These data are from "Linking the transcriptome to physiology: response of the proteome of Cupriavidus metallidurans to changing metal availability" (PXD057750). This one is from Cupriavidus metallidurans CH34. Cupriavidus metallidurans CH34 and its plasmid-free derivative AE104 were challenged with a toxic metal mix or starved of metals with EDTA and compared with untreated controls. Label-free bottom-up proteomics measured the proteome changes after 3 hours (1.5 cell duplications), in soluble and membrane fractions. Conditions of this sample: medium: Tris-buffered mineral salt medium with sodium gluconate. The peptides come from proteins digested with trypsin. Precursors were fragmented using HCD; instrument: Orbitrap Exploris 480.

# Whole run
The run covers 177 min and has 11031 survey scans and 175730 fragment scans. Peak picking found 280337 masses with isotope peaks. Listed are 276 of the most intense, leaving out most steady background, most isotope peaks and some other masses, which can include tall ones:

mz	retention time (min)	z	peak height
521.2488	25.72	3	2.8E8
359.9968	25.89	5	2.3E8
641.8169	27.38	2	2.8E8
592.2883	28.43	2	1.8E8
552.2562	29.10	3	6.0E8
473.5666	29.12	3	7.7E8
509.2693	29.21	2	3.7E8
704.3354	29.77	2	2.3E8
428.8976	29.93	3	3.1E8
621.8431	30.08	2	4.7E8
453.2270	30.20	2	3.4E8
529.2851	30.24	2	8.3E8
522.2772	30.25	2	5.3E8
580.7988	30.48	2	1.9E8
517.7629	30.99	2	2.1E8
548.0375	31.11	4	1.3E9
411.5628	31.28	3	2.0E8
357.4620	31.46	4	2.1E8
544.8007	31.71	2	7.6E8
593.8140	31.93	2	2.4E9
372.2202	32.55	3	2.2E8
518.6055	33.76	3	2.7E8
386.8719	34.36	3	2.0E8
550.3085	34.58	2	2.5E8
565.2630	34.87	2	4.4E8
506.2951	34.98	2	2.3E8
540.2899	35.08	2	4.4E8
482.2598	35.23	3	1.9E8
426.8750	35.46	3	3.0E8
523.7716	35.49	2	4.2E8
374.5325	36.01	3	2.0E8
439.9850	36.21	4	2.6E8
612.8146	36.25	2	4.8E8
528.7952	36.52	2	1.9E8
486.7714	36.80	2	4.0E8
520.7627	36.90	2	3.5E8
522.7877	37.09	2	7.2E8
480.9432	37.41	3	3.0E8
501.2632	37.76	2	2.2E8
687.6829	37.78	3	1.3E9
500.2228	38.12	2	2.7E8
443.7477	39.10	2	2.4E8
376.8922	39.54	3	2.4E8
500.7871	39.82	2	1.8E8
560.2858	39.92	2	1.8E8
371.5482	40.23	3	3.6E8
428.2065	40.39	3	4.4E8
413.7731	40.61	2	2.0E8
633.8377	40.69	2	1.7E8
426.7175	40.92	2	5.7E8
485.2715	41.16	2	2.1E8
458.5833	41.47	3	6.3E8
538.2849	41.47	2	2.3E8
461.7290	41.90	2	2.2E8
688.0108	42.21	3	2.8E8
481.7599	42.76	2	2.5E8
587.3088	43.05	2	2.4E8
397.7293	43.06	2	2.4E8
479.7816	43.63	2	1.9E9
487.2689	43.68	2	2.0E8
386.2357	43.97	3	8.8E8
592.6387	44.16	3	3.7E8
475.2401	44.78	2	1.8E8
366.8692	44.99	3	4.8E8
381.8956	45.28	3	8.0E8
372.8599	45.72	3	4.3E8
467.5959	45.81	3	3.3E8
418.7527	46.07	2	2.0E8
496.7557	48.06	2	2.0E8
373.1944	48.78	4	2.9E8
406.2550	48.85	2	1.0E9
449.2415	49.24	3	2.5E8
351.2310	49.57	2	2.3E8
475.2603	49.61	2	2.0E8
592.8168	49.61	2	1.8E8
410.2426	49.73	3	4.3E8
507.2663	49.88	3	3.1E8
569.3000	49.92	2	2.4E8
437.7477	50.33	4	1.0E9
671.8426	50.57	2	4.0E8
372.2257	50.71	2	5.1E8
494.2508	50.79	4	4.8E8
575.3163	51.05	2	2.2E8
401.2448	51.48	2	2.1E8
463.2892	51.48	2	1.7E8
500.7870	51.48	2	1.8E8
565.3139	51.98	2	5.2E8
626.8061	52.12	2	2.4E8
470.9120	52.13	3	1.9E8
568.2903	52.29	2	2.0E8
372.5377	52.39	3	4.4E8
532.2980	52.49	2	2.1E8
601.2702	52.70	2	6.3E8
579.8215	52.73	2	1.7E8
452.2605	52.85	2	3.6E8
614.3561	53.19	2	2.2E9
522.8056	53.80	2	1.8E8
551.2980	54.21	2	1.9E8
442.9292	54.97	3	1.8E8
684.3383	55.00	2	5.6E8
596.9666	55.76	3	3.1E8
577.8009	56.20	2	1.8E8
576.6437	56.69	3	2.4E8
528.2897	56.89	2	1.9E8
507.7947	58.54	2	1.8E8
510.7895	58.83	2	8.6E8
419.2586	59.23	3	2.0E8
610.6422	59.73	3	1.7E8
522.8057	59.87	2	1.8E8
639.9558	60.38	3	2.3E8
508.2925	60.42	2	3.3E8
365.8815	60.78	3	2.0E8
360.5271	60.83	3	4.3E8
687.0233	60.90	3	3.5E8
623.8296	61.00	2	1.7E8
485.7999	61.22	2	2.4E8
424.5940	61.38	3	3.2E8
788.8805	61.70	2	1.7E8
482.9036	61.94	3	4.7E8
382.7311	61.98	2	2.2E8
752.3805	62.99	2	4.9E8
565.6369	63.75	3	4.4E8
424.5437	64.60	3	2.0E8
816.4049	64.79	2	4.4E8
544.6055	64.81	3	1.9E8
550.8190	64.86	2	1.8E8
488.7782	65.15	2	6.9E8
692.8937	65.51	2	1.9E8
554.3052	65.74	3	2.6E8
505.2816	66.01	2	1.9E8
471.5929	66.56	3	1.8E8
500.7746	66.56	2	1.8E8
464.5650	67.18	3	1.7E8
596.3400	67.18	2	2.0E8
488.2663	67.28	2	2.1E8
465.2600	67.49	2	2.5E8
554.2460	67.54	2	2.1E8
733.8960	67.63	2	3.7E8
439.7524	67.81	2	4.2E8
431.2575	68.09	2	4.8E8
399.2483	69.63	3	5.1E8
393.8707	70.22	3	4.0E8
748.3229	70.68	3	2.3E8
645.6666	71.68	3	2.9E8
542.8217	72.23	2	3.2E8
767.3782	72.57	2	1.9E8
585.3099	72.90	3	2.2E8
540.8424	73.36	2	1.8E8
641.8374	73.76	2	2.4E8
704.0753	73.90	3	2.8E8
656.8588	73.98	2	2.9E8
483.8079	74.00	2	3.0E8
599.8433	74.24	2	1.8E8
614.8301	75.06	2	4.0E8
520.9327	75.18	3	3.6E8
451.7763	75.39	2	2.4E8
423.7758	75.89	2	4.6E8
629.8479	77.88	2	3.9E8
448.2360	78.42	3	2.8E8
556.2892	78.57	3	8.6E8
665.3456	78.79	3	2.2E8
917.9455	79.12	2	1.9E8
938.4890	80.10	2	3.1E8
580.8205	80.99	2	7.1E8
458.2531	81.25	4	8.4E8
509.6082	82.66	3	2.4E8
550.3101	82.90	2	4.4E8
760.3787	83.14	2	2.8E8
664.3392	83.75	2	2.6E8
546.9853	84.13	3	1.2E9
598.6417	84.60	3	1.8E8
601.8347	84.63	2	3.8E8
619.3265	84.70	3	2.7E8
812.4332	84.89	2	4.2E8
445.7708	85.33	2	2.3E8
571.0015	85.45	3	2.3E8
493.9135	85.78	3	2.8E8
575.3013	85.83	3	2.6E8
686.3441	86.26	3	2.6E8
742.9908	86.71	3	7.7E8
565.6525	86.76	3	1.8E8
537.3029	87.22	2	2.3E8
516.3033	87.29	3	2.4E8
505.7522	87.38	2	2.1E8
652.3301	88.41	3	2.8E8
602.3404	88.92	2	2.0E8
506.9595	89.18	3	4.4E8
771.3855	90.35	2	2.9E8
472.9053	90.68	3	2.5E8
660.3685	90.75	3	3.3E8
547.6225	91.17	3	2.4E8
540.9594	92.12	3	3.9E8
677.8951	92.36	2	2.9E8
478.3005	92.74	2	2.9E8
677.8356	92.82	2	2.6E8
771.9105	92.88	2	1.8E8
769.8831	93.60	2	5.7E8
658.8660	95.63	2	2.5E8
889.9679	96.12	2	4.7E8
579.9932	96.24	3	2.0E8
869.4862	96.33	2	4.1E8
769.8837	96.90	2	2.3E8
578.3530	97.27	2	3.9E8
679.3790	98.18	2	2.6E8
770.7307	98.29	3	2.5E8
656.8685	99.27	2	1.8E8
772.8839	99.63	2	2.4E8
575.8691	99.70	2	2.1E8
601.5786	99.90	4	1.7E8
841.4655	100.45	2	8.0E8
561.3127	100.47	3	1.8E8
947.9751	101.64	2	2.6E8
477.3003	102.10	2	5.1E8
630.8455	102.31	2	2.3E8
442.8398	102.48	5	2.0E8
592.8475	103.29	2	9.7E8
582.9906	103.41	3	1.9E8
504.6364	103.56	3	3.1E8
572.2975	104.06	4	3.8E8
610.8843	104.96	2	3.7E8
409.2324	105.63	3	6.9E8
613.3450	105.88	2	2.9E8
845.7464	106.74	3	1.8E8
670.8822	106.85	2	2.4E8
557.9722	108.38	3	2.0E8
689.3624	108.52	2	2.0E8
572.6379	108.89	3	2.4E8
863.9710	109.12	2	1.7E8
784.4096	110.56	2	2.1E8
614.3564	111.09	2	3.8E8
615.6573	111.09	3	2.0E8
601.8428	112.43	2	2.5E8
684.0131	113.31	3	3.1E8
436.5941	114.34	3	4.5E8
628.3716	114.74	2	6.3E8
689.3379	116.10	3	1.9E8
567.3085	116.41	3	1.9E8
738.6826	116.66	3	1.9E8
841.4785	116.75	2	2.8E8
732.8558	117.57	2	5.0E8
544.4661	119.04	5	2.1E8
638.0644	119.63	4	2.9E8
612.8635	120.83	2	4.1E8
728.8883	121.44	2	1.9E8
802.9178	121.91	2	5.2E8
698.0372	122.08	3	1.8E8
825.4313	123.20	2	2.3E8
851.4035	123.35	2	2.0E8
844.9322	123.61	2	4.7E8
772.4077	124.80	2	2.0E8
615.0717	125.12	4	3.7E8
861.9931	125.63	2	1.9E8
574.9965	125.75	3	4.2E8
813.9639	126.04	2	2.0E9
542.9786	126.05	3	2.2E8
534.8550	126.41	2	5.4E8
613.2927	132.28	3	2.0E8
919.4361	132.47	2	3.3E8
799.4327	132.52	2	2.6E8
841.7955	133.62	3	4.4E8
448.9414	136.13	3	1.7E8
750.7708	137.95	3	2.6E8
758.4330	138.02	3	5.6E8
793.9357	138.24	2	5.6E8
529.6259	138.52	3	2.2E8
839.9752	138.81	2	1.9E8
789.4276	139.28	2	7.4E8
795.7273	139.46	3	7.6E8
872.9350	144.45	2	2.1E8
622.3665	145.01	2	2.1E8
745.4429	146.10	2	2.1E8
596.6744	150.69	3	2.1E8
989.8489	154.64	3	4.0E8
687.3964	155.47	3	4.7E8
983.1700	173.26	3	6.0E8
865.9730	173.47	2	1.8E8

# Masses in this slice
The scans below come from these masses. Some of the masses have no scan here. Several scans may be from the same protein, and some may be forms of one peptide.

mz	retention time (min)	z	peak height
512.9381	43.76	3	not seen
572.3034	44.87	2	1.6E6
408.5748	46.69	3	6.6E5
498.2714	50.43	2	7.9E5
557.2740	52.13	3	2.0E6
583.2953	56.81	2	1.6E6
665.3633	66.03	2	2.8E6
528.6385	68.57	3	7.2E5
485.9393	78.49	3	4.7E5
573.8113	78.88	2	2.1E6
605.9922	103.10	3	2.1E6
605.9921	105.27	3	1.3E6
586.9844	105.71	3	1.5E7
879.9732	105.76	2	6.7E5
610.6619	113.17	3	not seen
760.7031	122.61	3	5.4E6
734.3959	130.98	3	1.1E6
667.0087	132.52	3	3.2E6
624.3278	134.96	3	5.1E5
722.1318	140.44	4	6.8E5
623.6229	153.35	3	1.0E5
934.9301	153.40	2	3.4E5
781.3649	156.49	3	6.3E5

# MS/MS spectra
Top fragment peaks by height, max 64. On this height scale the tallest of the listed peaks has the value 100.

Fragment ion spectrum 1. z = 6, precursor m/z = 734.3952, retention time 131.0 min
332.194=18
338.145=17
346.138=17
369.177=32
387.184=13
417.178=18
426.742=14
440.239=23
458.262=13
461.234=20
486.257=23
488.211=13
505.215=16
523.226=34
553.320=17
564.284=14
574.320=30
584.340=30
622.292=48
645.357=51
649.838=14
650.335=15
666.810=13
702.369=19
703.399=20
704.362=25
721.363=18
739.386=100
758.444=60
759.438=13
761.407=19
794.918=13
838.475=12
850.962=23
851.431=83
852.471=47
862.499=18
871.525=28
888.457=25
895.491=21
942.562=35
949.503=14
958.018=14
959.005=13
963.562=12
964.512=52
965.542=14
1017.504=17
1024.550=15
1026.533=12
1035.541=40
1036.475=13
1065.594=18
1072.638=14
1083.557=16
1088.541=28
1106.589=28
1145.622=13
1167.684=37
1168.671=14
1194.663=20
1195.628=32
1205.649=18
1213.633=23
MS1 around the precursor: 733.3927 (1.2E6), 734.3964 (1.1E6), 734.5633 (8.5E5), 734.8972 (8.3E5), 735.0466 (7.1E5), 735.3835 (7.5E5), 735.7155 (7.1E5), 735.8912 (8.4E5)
Proposed peptides:
1. EHAGQVVEQVVRPTGLVDPVIEVRPATTQVDDLLGEIHQR as its M+1 isotope, 90%
Protein: UvrABC system protein B (uvrB, Q1LPM1)
Ion assignments: b3 = 338.15, y7++ = 426.74, y3 = 440.24, b5-H2O = 505.22, b5 = 523.23, y4 = 553.32, b6 = 622.29, y17+++ = 650.34, b7 = 721.36, y6 = 739.39, b16++ = 850.96, y7 = 852.47, y16-NH3++ = 888.46, b18-NH3++ = 949.50, b18++ = 958.02, y8 = 965.54, y18++ = 1024.55, y20++ = 1145.62, y10 = 1195.63

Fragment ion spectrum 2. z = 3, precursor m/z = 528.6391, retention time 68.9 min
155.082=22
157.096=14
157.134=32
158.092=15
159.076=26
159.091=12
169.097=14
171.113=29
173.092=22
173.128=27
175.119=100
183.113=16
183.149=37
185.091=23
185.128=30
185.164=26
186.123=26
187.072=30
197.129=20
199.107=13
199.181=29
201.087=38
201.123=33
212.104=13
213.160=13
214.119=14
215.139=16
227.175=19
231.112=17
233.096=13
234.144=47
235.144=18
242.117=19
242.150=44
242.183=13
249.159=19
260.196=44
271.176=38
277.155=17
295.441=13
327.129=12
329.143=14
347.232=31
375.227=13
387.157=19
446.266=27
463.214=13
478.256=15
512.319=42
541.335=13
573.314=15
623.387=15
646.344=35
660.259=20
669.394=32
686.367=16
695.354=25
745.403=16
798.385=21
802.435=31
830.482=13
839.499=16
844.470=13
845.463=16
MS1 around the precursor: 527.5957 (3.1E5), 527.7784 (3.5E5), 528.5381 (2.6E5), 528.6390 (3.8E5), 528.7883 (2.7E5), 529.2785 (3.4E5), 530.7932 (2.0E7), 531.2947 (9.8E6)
Proposed peptides:
1. KIVAEQLGVAEADIK, 99%
Protein: Acyl carrier protein (acpP, Q1LKM2)
Ion assignments: b2 = 242.18, y2 = 260.20, y3 = 375.23, y4 = 446.27, b5 = 541.34, y6 = 646.34, b6 = 669.39, y7 = 745.40, y8 = 802.44, b8 = 839.50

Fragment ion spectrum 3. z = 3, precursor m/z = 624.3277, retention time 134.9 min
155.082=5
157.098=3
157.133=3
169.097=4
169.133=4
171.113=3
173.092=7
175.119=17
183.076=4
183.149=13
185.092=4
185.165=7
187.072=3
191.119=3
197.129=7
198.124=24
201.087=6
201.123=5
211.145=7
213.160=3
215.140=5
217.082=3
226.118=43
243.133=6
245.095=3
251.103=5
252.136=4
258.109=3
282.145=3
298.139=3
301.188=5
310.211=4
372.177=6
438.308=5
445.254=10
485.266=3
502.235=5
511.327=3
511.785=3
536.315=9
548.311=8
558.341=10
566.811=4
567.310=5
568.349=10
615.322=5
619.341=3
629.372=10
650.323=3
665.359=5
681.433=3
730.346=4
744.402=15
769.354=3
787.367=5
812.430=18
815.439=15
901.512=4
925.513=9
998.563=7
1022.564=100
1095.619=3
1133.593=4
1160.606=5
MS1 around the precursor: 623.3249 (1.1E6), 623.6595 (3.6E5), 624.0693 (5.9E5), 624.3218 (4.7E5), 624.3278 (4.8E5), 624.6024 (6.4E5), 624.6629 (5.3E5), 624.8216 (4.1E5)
Proposed peptides:
1. GVPM[+15.9949]GTVIDGIADALAQAR, 90%
Protein: Adenine deaminase (Rmet_0890, Q1LQ00)
Ion assignments: b2 = 157.10, y1 = 175.12, y4 = 445.25, y5 = 558.34, y6 = 629.37, y7 = 744.40, y8 = 815.44

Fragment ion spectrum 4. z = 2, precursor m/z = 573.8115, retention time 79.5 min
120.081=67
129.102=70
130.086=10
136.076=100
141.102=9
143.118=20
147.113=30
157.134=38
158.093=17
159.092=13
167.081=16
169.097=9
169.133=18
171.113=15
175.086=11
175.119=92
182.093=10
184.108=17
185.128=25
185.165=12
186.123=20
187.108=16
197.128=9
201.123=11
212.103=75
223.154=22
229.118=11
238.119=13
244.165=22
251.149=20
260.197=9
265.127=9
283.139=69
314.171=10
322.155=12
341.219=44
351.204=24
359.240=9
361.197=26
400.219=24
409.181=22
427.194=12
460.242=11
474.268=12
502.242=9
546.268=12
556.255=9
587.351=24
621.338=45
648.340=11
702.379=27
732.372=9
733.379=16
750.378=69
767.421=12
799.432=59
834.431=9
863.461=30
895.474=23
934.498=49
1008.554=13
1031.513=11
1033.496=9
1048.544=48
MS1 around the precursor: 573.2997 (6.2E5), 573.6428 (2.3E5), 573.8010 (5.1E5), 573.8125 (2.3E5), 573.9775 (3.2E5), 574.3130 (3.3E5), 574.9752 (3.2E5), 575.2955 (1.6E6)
Proposed peptides:
1. LAYPDVEALR, 99%
Protein: Adenine deaminase (Rmet_0890, Q1LQ00)
Ion assignments: immonium Y = 136.08, a2 = 157.13, y1-NH3 = 158.09, y1 = 175.12, b2 = 185.13, int(EAL) = 314.17, y3 = 359.24, y7++ = 400.22, y5 = 587.35, y6 = 702.38, y7 = 799.43
Probably mixed in: PNAIEFIADR [z=2] - b2 = 212.10, b3 = 283.14, y4 = 474.27, y5 = 621.34, y6 = 750.38, y7 = 863.46, y8 = 934.50, y9 = 1048.54

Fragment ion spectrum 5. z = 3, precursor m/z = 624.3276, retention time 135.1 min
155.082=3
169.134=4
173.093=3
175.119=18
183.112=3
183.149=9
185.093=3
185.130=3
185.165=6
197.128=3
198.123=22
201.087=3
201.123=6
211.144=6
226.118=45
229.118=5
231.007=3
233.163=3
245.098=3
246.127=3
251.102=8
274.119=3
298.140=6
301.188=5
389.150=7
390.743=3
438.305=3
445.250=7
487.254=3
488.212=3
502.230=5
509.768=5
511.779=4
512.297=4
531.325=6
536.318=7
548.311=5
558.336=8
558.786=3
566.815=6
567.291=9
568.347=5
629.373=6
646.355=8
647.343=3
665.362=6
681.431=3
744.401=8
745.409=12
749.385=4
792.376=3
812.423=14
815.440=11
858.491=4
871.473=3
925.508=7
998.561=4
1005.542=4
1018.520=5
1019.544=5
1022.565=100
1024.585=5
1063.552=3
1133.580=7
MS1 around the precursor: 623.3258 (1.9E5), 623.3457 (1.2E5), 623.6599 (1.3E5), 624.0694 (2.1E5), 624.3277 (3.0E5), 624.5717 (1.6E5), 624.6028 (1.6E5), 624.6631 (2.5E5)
Same precursor as scan 3 and at about the same time. Shared peaks include that scan's y1, y4, y5, y6, y7 and y8.
Proposed peptides:
1. GVPM[+15.9949]GTVIDGIADALAQAR, 90%
Protein: Adenine deaminase (Rmet_0890, Q1LQ00)
Ion assignments: y1 = 175.12, y4 = 445.25, y5 = 558.34, y6 = 629.37, y7 = 744.40, y8 = 815.44

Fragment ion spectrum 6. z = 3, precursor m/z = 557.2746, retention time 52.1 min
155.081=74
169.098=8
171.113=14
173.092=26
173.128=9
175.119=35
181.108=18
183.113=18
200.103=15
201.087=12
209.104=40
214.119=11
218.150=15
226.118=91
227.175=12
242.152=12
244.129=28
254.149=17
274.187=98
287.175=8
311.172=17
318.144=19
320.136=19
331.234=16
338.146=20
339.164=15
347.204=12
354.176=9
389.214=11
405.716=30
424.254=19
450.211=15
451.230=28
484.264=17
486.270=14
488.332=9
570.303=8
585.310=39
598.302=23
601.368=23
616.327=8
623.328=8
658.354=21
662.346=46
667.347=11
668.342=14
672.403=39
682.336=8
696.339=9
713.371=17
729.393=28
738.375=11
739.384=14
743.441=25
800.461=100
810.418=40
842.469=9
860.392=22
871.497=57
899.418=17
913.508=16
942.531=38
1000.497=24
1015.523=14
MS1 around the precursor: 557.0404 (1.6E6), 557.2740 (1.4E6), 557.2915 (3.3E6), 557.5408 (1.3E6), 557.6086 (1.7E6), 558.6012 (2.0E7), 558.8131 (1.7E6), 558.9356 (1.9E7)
Proposed peptides:
1. HAEIFFDPQTHTAR, 99%
Protein: Adenine deaminase (Rmet_0890, Q1LQ00)
Ion assignments: y1 = 175.12, a2 = 181.11, b2 = 209.10, b4++ = 226.12, b3-H2O = 320.14, b3 = 338.15, y3 = 347.20, y7++ = 405.72, b4 = 451.23, y4 = 484.26, a5 = 570.30, y5 = 585.31, b5 = 598.30, y6-NH3 = 696.34, y6 = 713.37, y7 = 810.42, b7 = 860.39
Probably mixed in: ATAAGAALVDVR [z=2] - b2 = 173.09, b3 = 244.13, y2 = 274.19, y3 = 389.21, y5 = 601.37, y6 = 672.40, y7 = 743.44, y8 = 800.46, y9 = 871.50, y10 = 942.53

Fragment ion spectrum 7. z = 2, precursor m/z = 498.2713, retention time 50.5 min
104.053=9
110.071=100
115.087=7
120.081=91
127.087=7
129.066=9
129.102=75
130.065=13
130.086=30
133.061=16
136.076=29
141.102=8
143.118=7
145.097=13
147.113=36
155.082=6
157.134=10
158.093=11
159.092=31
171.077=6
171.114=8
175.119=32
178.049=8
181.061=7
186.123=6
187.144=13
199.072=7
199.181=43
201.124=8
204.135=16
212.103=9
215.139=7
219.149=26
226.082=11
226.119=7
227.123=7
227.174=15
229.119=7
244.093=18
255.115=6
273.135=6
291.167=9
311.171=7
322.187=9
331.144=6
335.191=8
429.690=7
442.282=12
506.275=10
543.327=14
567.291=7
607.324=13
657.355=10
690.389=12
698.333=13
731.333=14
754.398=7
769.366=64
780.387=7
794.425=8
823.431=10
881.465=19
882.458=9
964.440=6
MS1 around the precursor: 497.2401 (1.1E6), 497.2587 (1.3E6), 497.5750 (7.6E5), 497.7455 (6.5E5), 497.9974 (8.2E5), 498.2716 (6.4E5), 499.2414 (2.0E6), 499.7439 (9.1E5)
Proposed peptides:
1. LIAMQYTR, 99%
Protein: UvrABC system protein B (uvrB, Q1LPM1)
Ion assignments: immonium M = 104.05, immonium Y = 136.08, y1-NH3 = 158.09, y1 = 175.12, a2 = 199.18, b2 = 227.17, int(AMQ) = 331.14, y4 = 567.29, y5 = 698.33, y6 = 769.37, y7 = 882.46

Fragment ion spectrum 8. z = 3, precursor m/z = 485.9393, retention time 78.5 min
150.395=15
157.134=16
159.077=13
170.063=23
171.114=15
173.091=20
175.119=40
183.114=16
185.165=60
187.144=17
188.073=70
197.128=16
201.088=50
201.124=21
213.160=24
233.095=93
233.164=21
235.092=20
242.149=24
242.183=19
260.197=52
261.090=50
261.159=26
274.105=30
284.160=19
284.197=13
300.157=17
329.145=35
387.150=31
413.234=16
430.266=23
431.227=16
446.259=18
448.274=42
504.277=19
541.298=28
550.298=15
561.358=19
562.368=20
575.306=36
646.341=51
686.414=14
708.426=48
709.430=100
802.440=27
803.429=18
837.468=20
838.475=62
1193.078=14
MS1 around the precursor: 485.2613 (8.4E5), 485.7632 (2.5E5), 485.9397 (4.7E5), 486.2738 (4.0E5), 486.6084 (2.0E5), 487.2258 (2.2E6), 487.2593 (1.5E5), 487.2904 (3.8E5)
Relative to scan 2, the neutral mass is about 128.10 Da lighter. Recurring here: that scan's y2, y4, y6 and y8. Moved by the same mass: scan 2's b5 to 413.23 (b4 here), b6 to 541.30 (b5 here).
Proposed peptides:
1. IVAEQLGVAEADIK, 99%
Protein: Acyl carrier protein (acpP, Q1LKM2)
Ion assignments: a2 = 185.17, b2 = 213.16, y2 = 260.20, b3 = 284.20, int(VAE) = 300.16, int(AEQ) = 329.15, int(AEAD) = 387.15, b4 = 413.23, y4 = 446.26, b5 = 541.30, y5 = 575.31, y6 = 646.34, y8 = 802.44
Probably mixed in: MEFLSTIK [z=2] - b2 = 261.09, y4 = 448.27, y5 = 561.36, y6 = 708.43, y7 = 837.47

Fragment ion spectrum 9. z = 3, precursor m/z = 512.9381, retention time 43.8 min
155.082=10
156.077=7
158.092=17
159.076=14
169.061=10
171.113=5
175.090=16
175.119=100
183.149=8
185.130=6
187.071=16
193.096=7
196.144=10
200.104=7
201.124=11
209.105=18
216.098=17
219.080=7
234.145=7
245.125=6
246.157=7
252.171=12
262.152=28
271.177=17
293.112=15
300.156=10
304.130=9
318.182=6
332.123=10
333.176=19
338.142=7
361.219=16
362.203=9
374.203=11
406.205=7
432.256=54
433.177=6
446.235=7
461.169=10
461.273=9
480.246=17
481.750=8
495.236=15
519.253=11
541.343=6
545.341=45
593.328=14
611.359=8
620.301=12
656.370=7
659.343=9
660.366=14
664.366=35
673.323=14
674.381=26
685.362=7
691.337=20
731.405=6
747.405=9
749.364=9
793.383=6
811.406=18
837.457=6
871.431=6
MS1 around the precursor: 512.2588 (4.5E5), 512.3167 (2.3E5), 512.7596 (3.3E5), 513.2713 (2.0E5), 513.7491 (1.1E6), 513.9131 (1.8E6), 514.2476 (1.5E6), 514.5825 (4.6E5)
Proposed peptides: unidentified
Part of the spectrum fits: SGAM[+15.9949]ALFGEK [z=2] - b3 = 216.10, y3 = 333.18, y4 = 480.25, y5 = 593.33, y6 = 664.37, y7 = 811.41

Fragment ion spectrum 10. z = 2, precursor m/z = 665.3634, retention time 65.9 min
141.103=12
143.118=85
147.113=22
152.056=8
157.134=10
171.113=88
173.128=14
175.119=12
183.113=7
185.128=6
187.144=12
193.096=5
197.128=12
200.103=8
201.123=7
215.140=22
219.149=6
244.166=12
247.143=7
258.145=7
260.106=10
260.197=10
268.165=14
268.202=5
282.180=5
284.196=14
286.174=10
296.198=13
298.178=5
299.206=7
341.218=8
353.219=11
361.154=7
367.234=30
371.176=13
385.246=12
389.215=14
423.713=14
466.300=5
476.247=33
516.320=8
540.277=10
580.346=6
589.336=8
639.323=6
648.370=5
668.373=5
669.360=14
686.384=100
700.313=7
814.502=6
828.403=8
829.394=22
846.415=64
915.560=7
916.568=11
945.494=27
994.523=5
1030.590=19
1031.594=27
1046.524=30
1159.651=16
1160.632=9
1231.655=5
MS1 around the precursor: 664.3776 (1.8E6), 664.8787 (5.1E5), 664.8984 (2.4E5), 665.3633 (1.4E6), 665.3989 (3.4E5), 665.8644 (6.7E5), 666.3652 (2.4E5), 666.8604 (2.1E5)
Proposed peptides:
1. VALTVC[+57.0215]PLSNQK, 99%
Protein: Adenine deaminase (Rmet_0890, Q1LQ00)
Ion assignments: a2 = 143.12, y1 = 147.11, int(AL-CO) = 157.13, b2 = 171.11, int(TV-CO) = 173.13, int(TV-H2O) = 183.11, int(AL) = 185.13, int(LT-CO) = 187.14, int(LT-H2O) = 197.13, int(TV) = 201.12, int(LT) = 215.14, y2-NH3 = 258.15, int(VC[+57.0215]) = 260.11, int(ALT-H2O) = 268.17, b3 = 284.20, int(ALT) = 286.17, int(PLS) = 298.18, int(TVC[+57.0215]) = 361.15, b4-H2O = 367.23, int(C[+57.0215]PL) = 371.18, b4 = 385.25, y3 = 389.22, y7++ = 423.71, b5-H2O = 466.30, y4 = 476.25, int(PLSNQ) = 540.28, y5 = 589.34, y6-H2O = 668.37, y6-NH3 = 669.36, y6 = 686.38, y7-H2O = 828.40, y7-NH3 = 829.39, y7 = 846.42, y9 = 1046.52

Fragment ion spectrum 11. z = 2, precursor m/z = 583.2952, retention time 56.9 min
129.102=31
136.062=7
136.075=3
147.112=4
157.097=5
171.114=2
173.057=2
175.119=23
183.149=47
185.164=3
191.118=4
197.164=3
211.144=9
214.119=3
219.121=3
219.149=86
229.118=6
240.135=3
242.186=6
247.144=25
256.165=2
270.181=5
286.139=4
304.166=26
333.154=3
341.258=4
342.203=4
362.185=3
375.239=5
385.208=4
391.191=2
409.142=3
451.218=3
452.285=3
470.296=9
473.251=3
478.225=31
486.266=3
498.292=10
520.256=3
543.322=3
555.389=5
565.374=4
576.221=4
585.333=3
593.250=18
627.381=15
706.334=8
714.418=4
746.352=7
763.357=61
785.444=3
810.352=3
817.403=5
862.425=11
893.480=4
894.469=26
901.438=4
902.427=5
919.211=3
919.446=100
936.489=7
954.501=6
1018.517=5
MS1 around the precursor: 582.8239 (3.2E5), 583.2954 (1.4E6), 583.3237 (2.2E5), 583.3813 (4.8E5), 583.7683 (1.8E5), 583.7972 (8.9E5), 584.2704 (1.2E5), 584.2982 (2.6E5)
Proposed peptides:
1. FVGVGLDSSER, 99%
Protein: Adenine deaminase (Rmet_0890, Q1LQ00)
Ion assignments: int(VG-CO) = 129.10, int(VG) = 157.10, int(GL) = 171.11, y1 = 175.12, int(GVG) = 214.12, a2 = 219.15, int(LD) = 229.12, b2 = 247.14, int(VGV) = 256.17, int(VGL) = 270.18, int(GLD) = 286.14, b3 = 304.17, int(VGLD) = 385.21, y3 = 391.19, y9-H2O++ = 451.22, y4 = 478.23, y5-NH3 = 576.22, y5 = 593.25, y6 = 706.33, y7 = 763.36, b9 = 862.43, y9-H2O = 901.44, y9-NH3 = 902.43, y9 = 919.45, y10 = 1018.52

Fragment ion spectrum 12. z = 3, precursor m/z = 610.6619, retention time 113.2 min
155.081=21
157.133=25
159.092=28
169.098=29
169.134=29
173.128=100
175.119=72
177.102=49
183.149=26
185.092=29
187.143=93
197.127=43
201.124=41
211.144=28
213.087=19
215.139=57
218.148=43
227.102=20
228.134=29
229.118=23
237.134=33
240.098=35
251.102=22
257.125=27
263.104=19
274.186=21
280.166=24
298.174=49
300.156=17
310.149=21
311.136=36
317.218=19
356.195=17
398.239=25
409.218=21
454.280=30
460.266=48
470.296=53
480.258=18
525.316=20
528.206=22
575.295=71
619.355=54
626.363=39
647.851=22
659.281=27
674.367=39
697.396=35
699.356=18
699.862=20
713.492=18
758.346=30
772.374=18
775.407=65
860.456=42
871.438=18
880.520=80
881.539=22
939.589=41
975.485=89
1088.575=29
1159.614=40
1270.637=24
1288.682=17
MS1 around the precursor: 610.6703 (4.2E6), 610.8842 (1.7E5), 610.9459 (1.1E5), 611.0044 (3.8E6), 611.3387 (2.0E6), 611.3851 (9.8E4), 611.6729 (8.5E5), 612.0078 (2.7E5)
Proposed peptides:
1. ITTVQQAIDYATAHVKA, 99%
Protein: Acyl carrier protein (acpP, Q1LKM2)
Ion assignments: a2 = 187.14, b2-H2O = 197.13, y2-NH3 = 201.12, b2 = 215.14, y2 = 218.15, b3-H2O = 298.17, int(AID) = 300.16, int(TAH) = 310.15, y3 = 317.22, int(VQQ) = 356.20, int(TAHV) = 409.22, y4 = 454.28, y5 = 525.32, y6 = 626.36, y7 = 697.40, y13-H2O++ = 699.36, y13-NH3++ = 699.86, y8 = 860.46, y9 = 975.49, y10 = 1088.58, y11 = 1159.61, y12-NH3 = 1270.64

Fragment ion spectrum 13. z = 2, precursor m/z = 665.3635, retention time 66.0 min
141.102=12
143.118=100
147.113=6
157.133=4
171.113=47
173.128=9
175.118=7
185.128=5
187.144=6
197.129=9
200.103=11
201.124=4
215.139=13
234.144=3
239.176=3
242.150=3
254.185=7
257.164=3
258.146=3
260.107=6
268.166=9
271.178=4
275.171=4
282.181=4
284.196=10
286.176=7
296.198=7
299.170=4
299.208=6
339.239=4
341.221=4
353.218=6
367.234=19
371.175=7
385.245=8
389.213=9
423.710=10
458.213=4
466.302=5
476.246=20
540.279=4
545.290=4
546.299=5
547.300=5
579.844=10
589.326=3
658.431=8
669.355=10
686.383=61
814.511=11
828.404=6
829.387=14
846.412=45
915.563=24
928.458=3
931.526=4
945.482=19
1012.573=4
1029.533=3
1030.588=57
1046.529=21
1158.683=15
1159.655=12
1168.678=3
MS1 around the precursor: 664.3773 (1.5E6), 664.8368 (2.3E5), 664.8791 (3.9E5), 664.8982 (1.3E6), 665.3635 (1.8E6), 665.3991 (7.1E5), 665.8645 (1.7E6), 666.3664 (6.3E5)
The same precursor as scan 10 and at about the same time. Shared peaks include that scan's y1, y3, y4, y5, y6, y7, y7++ and y9.
Proposed peptides:
1. VALTVC[+57.0215]PLSNQK, 99%
Protein: Adenine deaminase (Rmet_0890, Q1LQ00)
Ion assignments: a2 = 143.12, y1 = 147.11, int(AL-CO) = 157.13, b2 = 171.11, int(TV-CO) = 173.13, int(AL) = 185.13, int(LT-CO) = 187.14, int(LT-H2O) = 197.13, int(TV) = 201.12, int(LT) = 215.14, y2-NH3 = 258.15, int(VC[+57.0215]) = 260.11, int(ALT-H2O) = 268.17, y2 = 275.17, b3 = 284.20, int(ALT) = 286.18, b4-H2O = 367.23, int(C[+57.0215]PL) = 371.18, b4 = 385.25, y3 = 389.21, y7++ = 423.71, b5-H2O = 466.30, y4 = 476.25, int(PLSNQ) = 540.28, y5 = 589.33, y6-NH3 = 669.36, y6 = 686.38, y7-H2O = 828.40, y7-NH3 = 829.39, y7 = 846.41, y8-NH3 = 928.46, y8 = 945.48, y9 = 1046.53

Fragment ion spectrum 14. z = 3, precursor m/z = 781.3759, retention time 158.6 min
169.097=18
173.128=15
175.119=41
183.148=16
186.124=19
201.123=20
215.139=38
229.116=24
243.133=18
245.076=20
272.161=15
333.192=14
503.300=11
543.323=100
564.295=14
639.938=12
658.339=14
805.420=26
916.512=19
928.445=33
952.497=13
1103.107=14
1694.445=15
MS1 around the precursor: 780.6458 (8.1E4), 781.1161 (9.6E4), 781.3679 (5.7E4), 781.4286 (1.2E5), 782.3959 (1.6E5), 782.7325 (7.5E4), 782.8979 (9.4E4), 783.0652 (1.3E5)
Proposed peptides:
1. VELFDDEVDSLQFFDPLTGR, 90%
Protein: UvrABC system protein B (uvrB, Q1LPM1)
Ion assignments: y1 = 175.12, a2 = 201.12, int(LT) = 215.14, b2 = 229.12, int(EL) = 243.13, int(DE) = 245.08, y5++ = 272.16, y3 = 333.19, y5 = 543.32, y6 = 658.34, y7 = 805.42, y8 = 952.50

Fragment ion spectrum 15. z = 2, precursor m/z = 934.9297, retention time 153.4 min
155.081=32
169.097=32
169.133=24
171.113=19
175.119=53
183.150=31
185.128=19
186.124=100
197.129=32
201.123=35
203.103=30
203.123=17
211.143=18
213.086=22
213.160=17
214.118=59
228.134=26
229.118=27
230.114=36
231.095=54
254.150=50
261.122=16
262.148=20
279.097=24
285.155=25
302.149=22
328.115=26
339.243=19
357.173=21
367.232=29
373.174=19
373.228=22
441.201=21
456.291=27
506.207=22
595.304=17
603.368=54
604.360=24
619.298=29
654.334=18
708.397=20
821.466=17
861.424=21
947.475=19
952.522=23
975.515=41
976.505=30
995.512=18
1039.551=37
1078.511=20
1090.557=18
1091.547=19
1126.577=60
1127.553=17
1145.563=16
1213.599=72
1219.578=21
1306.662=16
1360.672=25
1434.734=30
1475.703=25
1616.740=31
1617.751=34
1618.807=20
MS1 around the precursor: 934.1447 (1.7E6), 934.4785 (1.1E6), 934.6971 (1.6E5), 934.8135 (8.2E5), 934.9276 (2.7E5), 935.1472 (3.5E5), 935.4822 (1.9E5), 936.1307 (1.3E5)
Proposed peptides:
1. TEYDFSSSMILC[+57.0215]FLR, 99%
Protein: Adenine deaminase (Rmet_0890, Q1LQ00)
Ion assignments: y1 = 175.12, a2 = 203.10, b2-H2O = 213.09, b2 = 231.10, y4 = 595.30, y5 = 708.40, y6 = 821.47, y7 = 952.52, y8 = 1039.55, y9 = 1126.58, y10 = 1213.60, y11 = 1360.67, y12 = 1475.70

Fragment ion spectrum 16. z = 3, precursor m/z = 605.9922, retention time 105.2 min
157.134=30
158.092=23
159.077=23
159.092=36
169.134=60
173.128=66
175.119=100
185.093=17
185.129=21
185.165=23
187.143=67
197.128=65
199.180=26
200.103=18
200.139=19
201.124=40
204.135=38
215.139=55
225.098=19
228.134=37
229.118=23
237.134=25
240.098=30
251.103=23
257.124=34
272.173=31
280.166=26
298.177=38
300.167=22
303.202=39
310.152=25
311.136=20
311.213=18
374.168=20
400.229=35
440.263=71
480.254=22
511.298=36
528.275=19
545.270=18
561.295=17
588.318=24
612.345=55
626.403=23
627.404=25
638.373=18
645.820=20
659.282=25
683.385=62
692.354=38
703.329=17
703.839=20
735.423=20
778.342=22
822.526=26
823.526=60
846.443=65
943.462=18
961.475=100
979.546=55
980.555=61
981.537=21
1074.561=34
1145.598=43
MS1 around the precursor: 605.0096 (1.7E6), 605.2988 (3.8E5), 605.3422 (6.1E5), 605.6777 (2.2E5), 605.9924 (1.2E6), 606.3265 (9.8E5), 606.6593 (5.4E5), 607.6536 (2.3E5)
Proposed peptides: no confident match

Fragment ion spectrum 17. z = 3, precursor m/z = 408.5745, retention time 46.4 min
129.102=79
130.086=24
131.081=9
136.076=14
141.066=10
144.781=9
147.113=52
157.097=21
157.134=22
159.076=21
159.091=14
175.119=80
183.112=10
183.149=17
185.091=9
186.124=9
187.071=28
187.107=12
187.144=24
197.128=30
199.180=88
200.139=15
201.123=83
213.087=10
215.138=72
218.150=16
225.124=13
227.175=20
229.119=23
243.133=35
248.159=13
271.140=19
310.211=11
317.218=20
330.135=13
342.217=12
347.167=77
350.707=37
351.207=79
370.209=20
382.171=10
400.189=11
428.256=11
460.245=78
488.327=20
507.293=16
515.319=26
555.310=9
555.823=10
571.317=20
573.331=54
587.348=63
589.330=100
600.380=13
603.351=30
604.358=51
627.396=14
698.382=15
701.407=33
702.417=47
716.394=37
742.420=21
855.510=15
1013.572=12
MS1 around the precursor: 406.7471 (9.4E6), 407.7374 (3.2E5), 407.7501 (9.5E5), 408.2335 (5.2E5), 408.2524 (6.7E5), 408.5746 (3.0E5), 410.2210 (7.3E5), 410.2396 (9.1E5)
Proposed peptides:
1. LPSALDNRPLK, 90%
Protein: UvrABC system protein B (uvrB, Q1LPM1)
Ion assignments: y1-H2O = 129.10, y1-NH3 = 130.09, y1 = 147.11, a2 = 183.15, b4-H2O = 351.21, y7++ = 428.26, y9++ = 507.29, y10++ = 555.82, y5 = 627.40, y6 = 742.42, y7 = 855.51, y9 = 1013.57

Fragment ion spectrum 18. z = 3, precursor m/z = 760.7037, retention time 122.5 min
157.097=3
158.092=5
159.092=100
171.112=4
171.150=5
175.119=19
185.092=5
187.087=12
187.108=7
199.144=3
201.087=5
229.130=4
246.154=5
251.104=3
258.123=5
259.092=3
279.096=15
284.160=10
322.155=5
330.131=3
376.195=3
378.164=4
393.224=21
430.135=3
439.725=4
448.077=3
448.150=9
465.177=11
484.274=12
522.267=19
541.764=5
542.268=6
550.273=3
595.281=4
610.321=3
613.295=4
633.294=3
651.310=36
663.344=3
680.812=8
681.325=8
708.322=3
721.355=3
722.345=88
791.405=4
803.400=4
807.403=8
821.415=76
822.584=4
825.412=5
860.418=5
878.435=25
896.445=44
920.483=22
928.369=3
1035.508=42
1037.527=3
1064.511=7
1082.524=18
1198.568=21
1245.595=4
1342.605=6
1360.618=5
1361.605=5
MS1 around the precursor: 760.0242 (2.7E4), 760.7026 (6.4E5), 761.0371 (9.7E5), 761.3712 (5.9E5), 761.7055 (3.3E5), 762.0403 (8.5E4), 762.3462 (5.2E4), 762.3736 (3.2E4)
Proposed peptides: unidentified

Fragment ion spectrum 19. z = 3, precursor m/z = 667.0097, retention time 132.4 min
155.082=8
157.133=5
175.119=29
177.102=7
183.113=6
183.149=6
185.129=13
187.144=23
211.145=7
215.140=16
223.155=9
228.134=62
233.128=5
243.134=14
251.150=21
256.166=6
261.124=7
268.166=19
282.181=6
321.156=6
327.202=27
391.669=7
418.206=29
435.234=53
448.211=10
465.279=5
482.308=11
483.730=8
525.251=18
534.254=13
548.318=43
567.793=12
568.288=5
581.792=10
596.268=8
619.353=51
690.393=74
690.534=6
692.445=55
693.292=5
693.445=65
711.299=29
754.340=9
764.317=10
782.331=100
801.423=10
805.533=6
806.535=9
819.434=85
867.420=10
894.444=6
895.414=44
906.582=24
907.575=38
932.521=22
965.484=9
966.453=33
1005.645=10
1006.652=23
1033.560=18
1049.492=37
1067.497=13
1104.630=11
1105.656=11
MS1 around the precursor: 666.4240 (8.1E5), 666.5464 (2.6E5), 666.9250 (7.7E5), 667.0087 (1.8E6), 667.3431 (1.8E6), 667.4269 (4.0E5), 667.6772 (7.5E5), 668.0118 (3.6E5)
Proposed peptides:
1. HLSEEDALATLEAALPYR, 99%
Protein: Adenine deaminase (Rmet_0890, Q1LQ00)
Ion assignments: int(AL-CO) = 157.13, y1 = 175.12, int(LP-CO) = 183.15, int(AL) = 185.13, int(TL-CO) = 187.14, int(LP) = 211.15, int(TL) = 215.14, a2 = 223.16, int(PY-CO) = 233.13, int(LE) = 243.13, b2 = 251.15, int(ALA) = 256.17, int(PY) = 261.12, int(ALP) = 282.18, y2-NH3 = 321.16, b7++ = 391.67, y3-NH3 = 418.21, y3 = 435.23, b8++ = 448.21, b9++ = 483.73, b10-H2O++ = 525.25, b10++ = 534.25, y4 = 548.32, b11-H2O++ = 581.79, b5 = 596.27, y5 = 619.35, y6 = 690.39, b6 = 711.30, a7 = 754.34, b7-H2O = 764.32, b7 = 782.33, y7-H2O = 801.42, y7 = 819.43, a8 = 867.42, b8 = 895.41, y8 = 932.52, b9 = 966.45, y9 = 1033.56, b10-H2O = 1049.49, b10 = 1067.50
Probably mixed in: LNVVTIPLPPLR [z=2] - b2 = 228.13, b3 = 327.20, y4 = 482.31, y6 = 692.45, y7 = 805.53, y8 = 906.58, y9 = 1005.65

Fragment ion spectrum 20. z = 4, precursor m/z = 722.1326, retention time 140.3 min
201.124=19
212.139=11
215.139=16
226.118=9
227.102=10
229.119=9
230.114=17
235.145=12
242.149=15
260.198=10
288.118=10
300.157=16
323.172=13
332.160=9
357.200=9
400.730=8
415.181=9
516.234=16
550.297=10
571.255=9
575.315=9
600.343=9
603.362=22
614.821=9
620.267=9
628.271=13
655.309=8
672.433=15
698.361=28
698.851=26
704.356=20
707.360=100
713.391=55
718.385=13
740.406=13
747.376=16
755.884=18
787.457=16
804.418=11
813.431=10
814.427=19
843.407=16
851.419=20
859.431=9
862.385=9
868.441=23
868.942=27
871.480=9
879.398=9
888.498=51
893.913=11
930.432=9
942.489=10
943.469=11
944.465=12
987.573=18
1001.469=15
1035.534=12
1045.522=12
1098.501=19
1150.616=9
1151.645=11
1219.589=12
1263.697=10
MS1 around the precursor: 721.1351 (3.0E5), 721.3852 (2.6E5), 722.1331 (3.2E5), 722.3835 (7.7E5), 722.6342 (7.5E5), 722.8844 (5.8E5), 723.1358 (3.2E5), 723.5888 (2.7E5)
Proposed peptides:
1. ELGLHLVAHAGEEGPPQYVTDALDILK, 90%
Protein: Adenine deaminase (Rmet_0890, Q1LQ00)
Ion assignments: a2 = 215.14, y2 = 260.20, int(TDA) = 288.12, b3 = 300.16, int(PPQ) = 323.17, int(DALD) = 415.18, b5 = 550.30, y6 = 672.43, b14-H2O++ = 698.36, b14++ = 707.36, b15++ = 755.88, y7 = 787.46, b16++ = 804.42, b17-H2O++ = 859.43, b17++ = 868.44, b17++ isotope = 868.94, y8-NH3 = 871.48, y8 = 888.50, y9 = 987.57, y10 = 1150.62

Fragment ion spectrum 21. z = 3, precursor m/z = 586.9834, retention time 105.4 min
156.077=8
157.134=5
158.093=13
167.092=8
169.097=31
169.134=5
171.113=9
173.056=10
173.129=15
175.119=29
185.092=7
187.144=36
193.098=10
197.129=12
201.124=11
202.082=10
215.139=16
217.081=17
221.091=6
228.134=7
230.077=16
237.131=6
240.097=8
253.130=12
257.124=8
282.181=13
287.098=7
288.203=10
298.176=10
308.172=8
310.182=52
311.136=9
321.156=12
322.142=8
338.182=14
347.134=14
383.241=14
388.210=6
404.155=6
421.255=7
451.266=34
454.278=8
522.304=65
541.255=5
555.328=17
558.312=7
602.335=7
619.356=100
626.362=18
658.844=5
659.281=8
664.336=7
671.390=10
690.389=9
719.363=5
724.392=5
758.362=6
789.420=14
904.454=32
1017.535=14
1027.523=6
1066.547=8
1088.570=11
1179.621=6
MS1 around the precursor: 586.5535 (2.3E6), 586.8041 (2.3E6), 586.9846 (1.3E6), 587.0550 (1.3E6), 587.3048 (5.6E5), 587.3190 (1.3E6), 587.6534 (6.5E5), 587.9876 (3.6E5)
Against scan 12, this peptide measures about 71.04 Da lighter. Shared peaks include scan 12's b2. Moved by the same mass: that scan's y4 to 383.24 (y3 here), y5 to 454.28 (y4 here), y6 to 555.33 (y5 here), y7 to 626.36 (y6 here), y8 to 789.42 (y7 here).
Proposed peptides:
1. ITTVQQAIDYATAHVK, 99%
Protein: Acyl carrier protein (acpP, Q1LKM2)
Ion assignments: a2 = 187.14, b2-H2O = 197.13, b2 = 215.14, b3-H2O = 298.18, int(AHV) = 308.17, y3 = 383.24, y4 = 454.28, y5 = 555.33, y6 = 626.36, y12-NH3++ = 664.34, b7-H2O = 724.39, y7 = 789.42, y8 = 904.45, y9 = 1017.54, y10 = 1088.57

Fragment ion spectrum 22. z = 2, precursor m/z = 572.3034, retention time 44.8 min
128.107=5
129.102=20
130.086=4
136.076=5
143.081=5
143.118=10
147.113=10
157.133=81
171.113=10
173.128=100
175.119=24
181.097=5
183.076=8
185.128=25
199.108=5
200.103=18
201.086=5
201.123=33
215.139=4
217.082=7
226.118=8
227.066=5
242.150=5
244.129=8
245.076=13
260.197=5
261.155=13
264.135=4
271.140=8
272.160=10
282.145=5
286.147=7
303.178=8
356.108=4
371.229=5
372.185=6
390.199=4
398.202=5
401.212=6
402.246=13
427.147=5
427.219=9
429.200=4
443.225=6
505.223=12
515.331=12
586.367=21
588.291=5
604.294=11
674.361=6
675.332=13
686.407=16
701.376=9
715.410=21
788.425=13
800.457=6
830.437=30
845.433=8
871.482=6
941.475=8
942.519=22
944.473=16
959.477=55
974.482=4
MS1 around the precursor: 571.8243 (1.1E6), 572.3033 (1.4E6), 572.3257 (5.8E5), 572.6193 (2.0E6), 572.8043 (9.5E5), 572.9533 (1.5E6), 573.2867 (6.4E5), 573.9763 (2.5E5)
Proposed peptides:
1. AIEDEALVQR, 99%
Protein: Adenine deaminase (Rmet_0890, Q1LQ00)
Ion assignments: a2 = 157.13, y1 = 175.12, b2 = 185.13, y2-NH3 = 286.15, y2 = 303.18, y3 = 402.25, b4 = 429.20, y4 = 515.33, y5 = 586.37, y6 = 715.41, y7 = 830.44, y8-H2O = 941.48, y8 = 959.48
Probably mixed in: AQAATPTTEGLAVDENK [z=3] - y1 = 147.11, b2 = 200.10, y2 = 261.16, b3 = 271.14, y3 = 390.20, b5 = 443.23, y4 = 505.22, y5 = 604.29, y6 = 675.33, y8 = 845.43, y9 = 974.48

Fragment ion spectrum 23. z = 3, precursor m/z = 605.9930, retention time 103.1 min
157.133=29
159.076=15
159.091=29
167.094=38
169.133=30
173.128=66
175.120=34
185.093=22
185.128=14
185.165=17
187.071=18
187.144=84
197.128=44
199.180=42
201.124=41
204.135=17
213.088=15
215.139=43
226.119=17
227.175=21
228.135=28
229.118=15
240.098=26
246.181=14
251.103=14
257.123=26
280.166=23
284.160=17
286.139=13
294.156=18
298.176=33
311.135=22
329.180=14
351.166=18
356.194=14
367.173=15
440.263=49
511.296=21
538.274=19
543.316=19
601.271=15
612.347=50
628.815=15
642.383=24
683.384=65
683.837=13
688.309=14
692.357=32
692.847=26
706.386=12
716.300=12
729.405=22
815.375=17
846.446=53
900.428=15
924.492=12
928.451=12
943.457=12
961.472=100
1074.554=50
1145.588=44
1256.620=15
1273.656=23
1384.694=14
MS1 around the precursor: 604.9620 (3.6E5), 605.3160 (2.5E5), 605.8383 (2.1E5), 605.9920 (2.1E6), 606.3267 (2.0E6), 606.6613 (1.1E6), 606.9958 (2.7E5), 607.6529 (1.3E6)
Proposed peptides:
1. ITTVQQAIDYATAHVK[+57.0215], 40%
2. ITTVQQAIDYATAH[+57.0215]VK, 30%
Too few site-determining ions to place the modification firmly.
Protein: Acyl carrier protein (acpP, Q1LKM2), if the peptide is right
Ion assignments, taking the likeliest candidate: int(AI-CO) = 157.13, int(TV-CO) = 173.13, int(AI) = 185.13, a2 = 187.14, b2-H2O = 197.13, int(TV) = 201.12, y1 = 204.14, b2 = 215.14, int(VQ) = 228.14, int(ID) = 229.12, int(QQ) = 257.12, b3-H2O = 298.18, int(TVQ) = 329.18, int(VQQ) = 356.19, y3 = 440.26, y4 = 511.30, b5 = 543.32, y5 = 612.35, y11-NH3++ = 628.82, y6 = 683.38, y12-H2O++ = 692.36, y12-NH3++ = 692.85, y7 = 846.45, y8-H2O = 943.46, y8 = 961.47, y9 = 1074.55, y10 = 1145.59, y11-NH3 = 1256.62, y11 = 1273.66, y12-NH3 = 1384.69

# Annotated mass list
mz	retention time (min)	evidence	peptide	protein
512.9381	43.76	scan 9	unassigned	-
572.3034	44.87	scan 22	AIEDEALVQR	Rmet_0890
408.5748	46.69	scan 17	LPSALDNRPLK	uvrB
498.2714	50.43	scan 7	LIAMQYTR	uvrB
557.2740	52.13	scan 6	HAEIFFDPQTHTAR	Rmet_0890
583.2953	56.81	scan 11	FVGVGLDSSER	Rmet_0890
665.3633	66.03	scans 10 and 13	VALTVC[+57.0215]PLSNQK	Rmet_0890
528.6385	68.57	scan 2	KIVAEQLGVAEADIK	acpP
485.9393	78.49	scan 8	IVAEQLGVAEADIK	acpP
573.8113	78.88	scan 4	LAYPDVEALR	Rmet_0890
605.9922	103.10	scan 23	ITTVQQAIDYATAHVK[+57.0215] (only a guess)	acpP, if the peptide is right
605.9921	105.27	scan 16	unassigned	-
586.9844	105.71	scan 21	ITTVQQAIDYATAHVK	acpP
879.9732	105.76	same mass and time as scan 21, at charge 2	ITTVQQAIDYATAHVK	acpP
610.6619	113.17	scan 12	ITTVQQAIDYATAHVKA	acpP
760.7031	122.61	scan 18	unassigned	-
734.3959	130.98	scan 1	EHAGQVVEQVVRPTGLVDPVIEVRPATTQVDDLLGEIHQR as its M+1 isotope	uvrB
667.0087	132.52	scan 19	HLSEEDALATLEAALPYR	Rmet_0890
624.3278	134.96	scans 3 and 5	GVPM[+15.9949]GTVIDGIADALAQAR	Rmet_0890
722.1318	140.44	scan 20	ELGLHLVAHAGEEGPPQYVTDALDILK	Rmet_0890
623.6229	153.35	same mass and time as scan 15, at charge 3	TEYDFSSSMILC[+57.0215]FLR	Rmet_0890
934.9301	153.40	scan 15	TEYDFSSSMILC[+57.0215]FLR	Rmet_0890
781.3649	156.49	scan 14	VELFDDEVDSLQFFDPLTGR	uvrB

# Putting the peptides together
- Scans 1, 7, 14 and 17: 4 peptides of UvrABC system protein B (uvrB, Q1LPM1). These scans cover residues 195-202, 233-252, 387-397 and 421-460 of its 697 residues.
- Scans 2, 8, 12 and 21: 4 peptides of Acyl carrier protein (acpP, Q1LKM2). These scans cover residues 10-24 and 63-79 of its 79 residues. Scan 23 may belong here too.
- Scans 3, 4, 5, 6, 10, 11, 13, 15, 19, 20 and 22: 9 peptides of Adenine deaminase (Rmet_0890, Q1LQ00). These scans cover residues 43-52, 98-163, 166-176, 192-218, 228-237 and 243-254 of its 354 residues.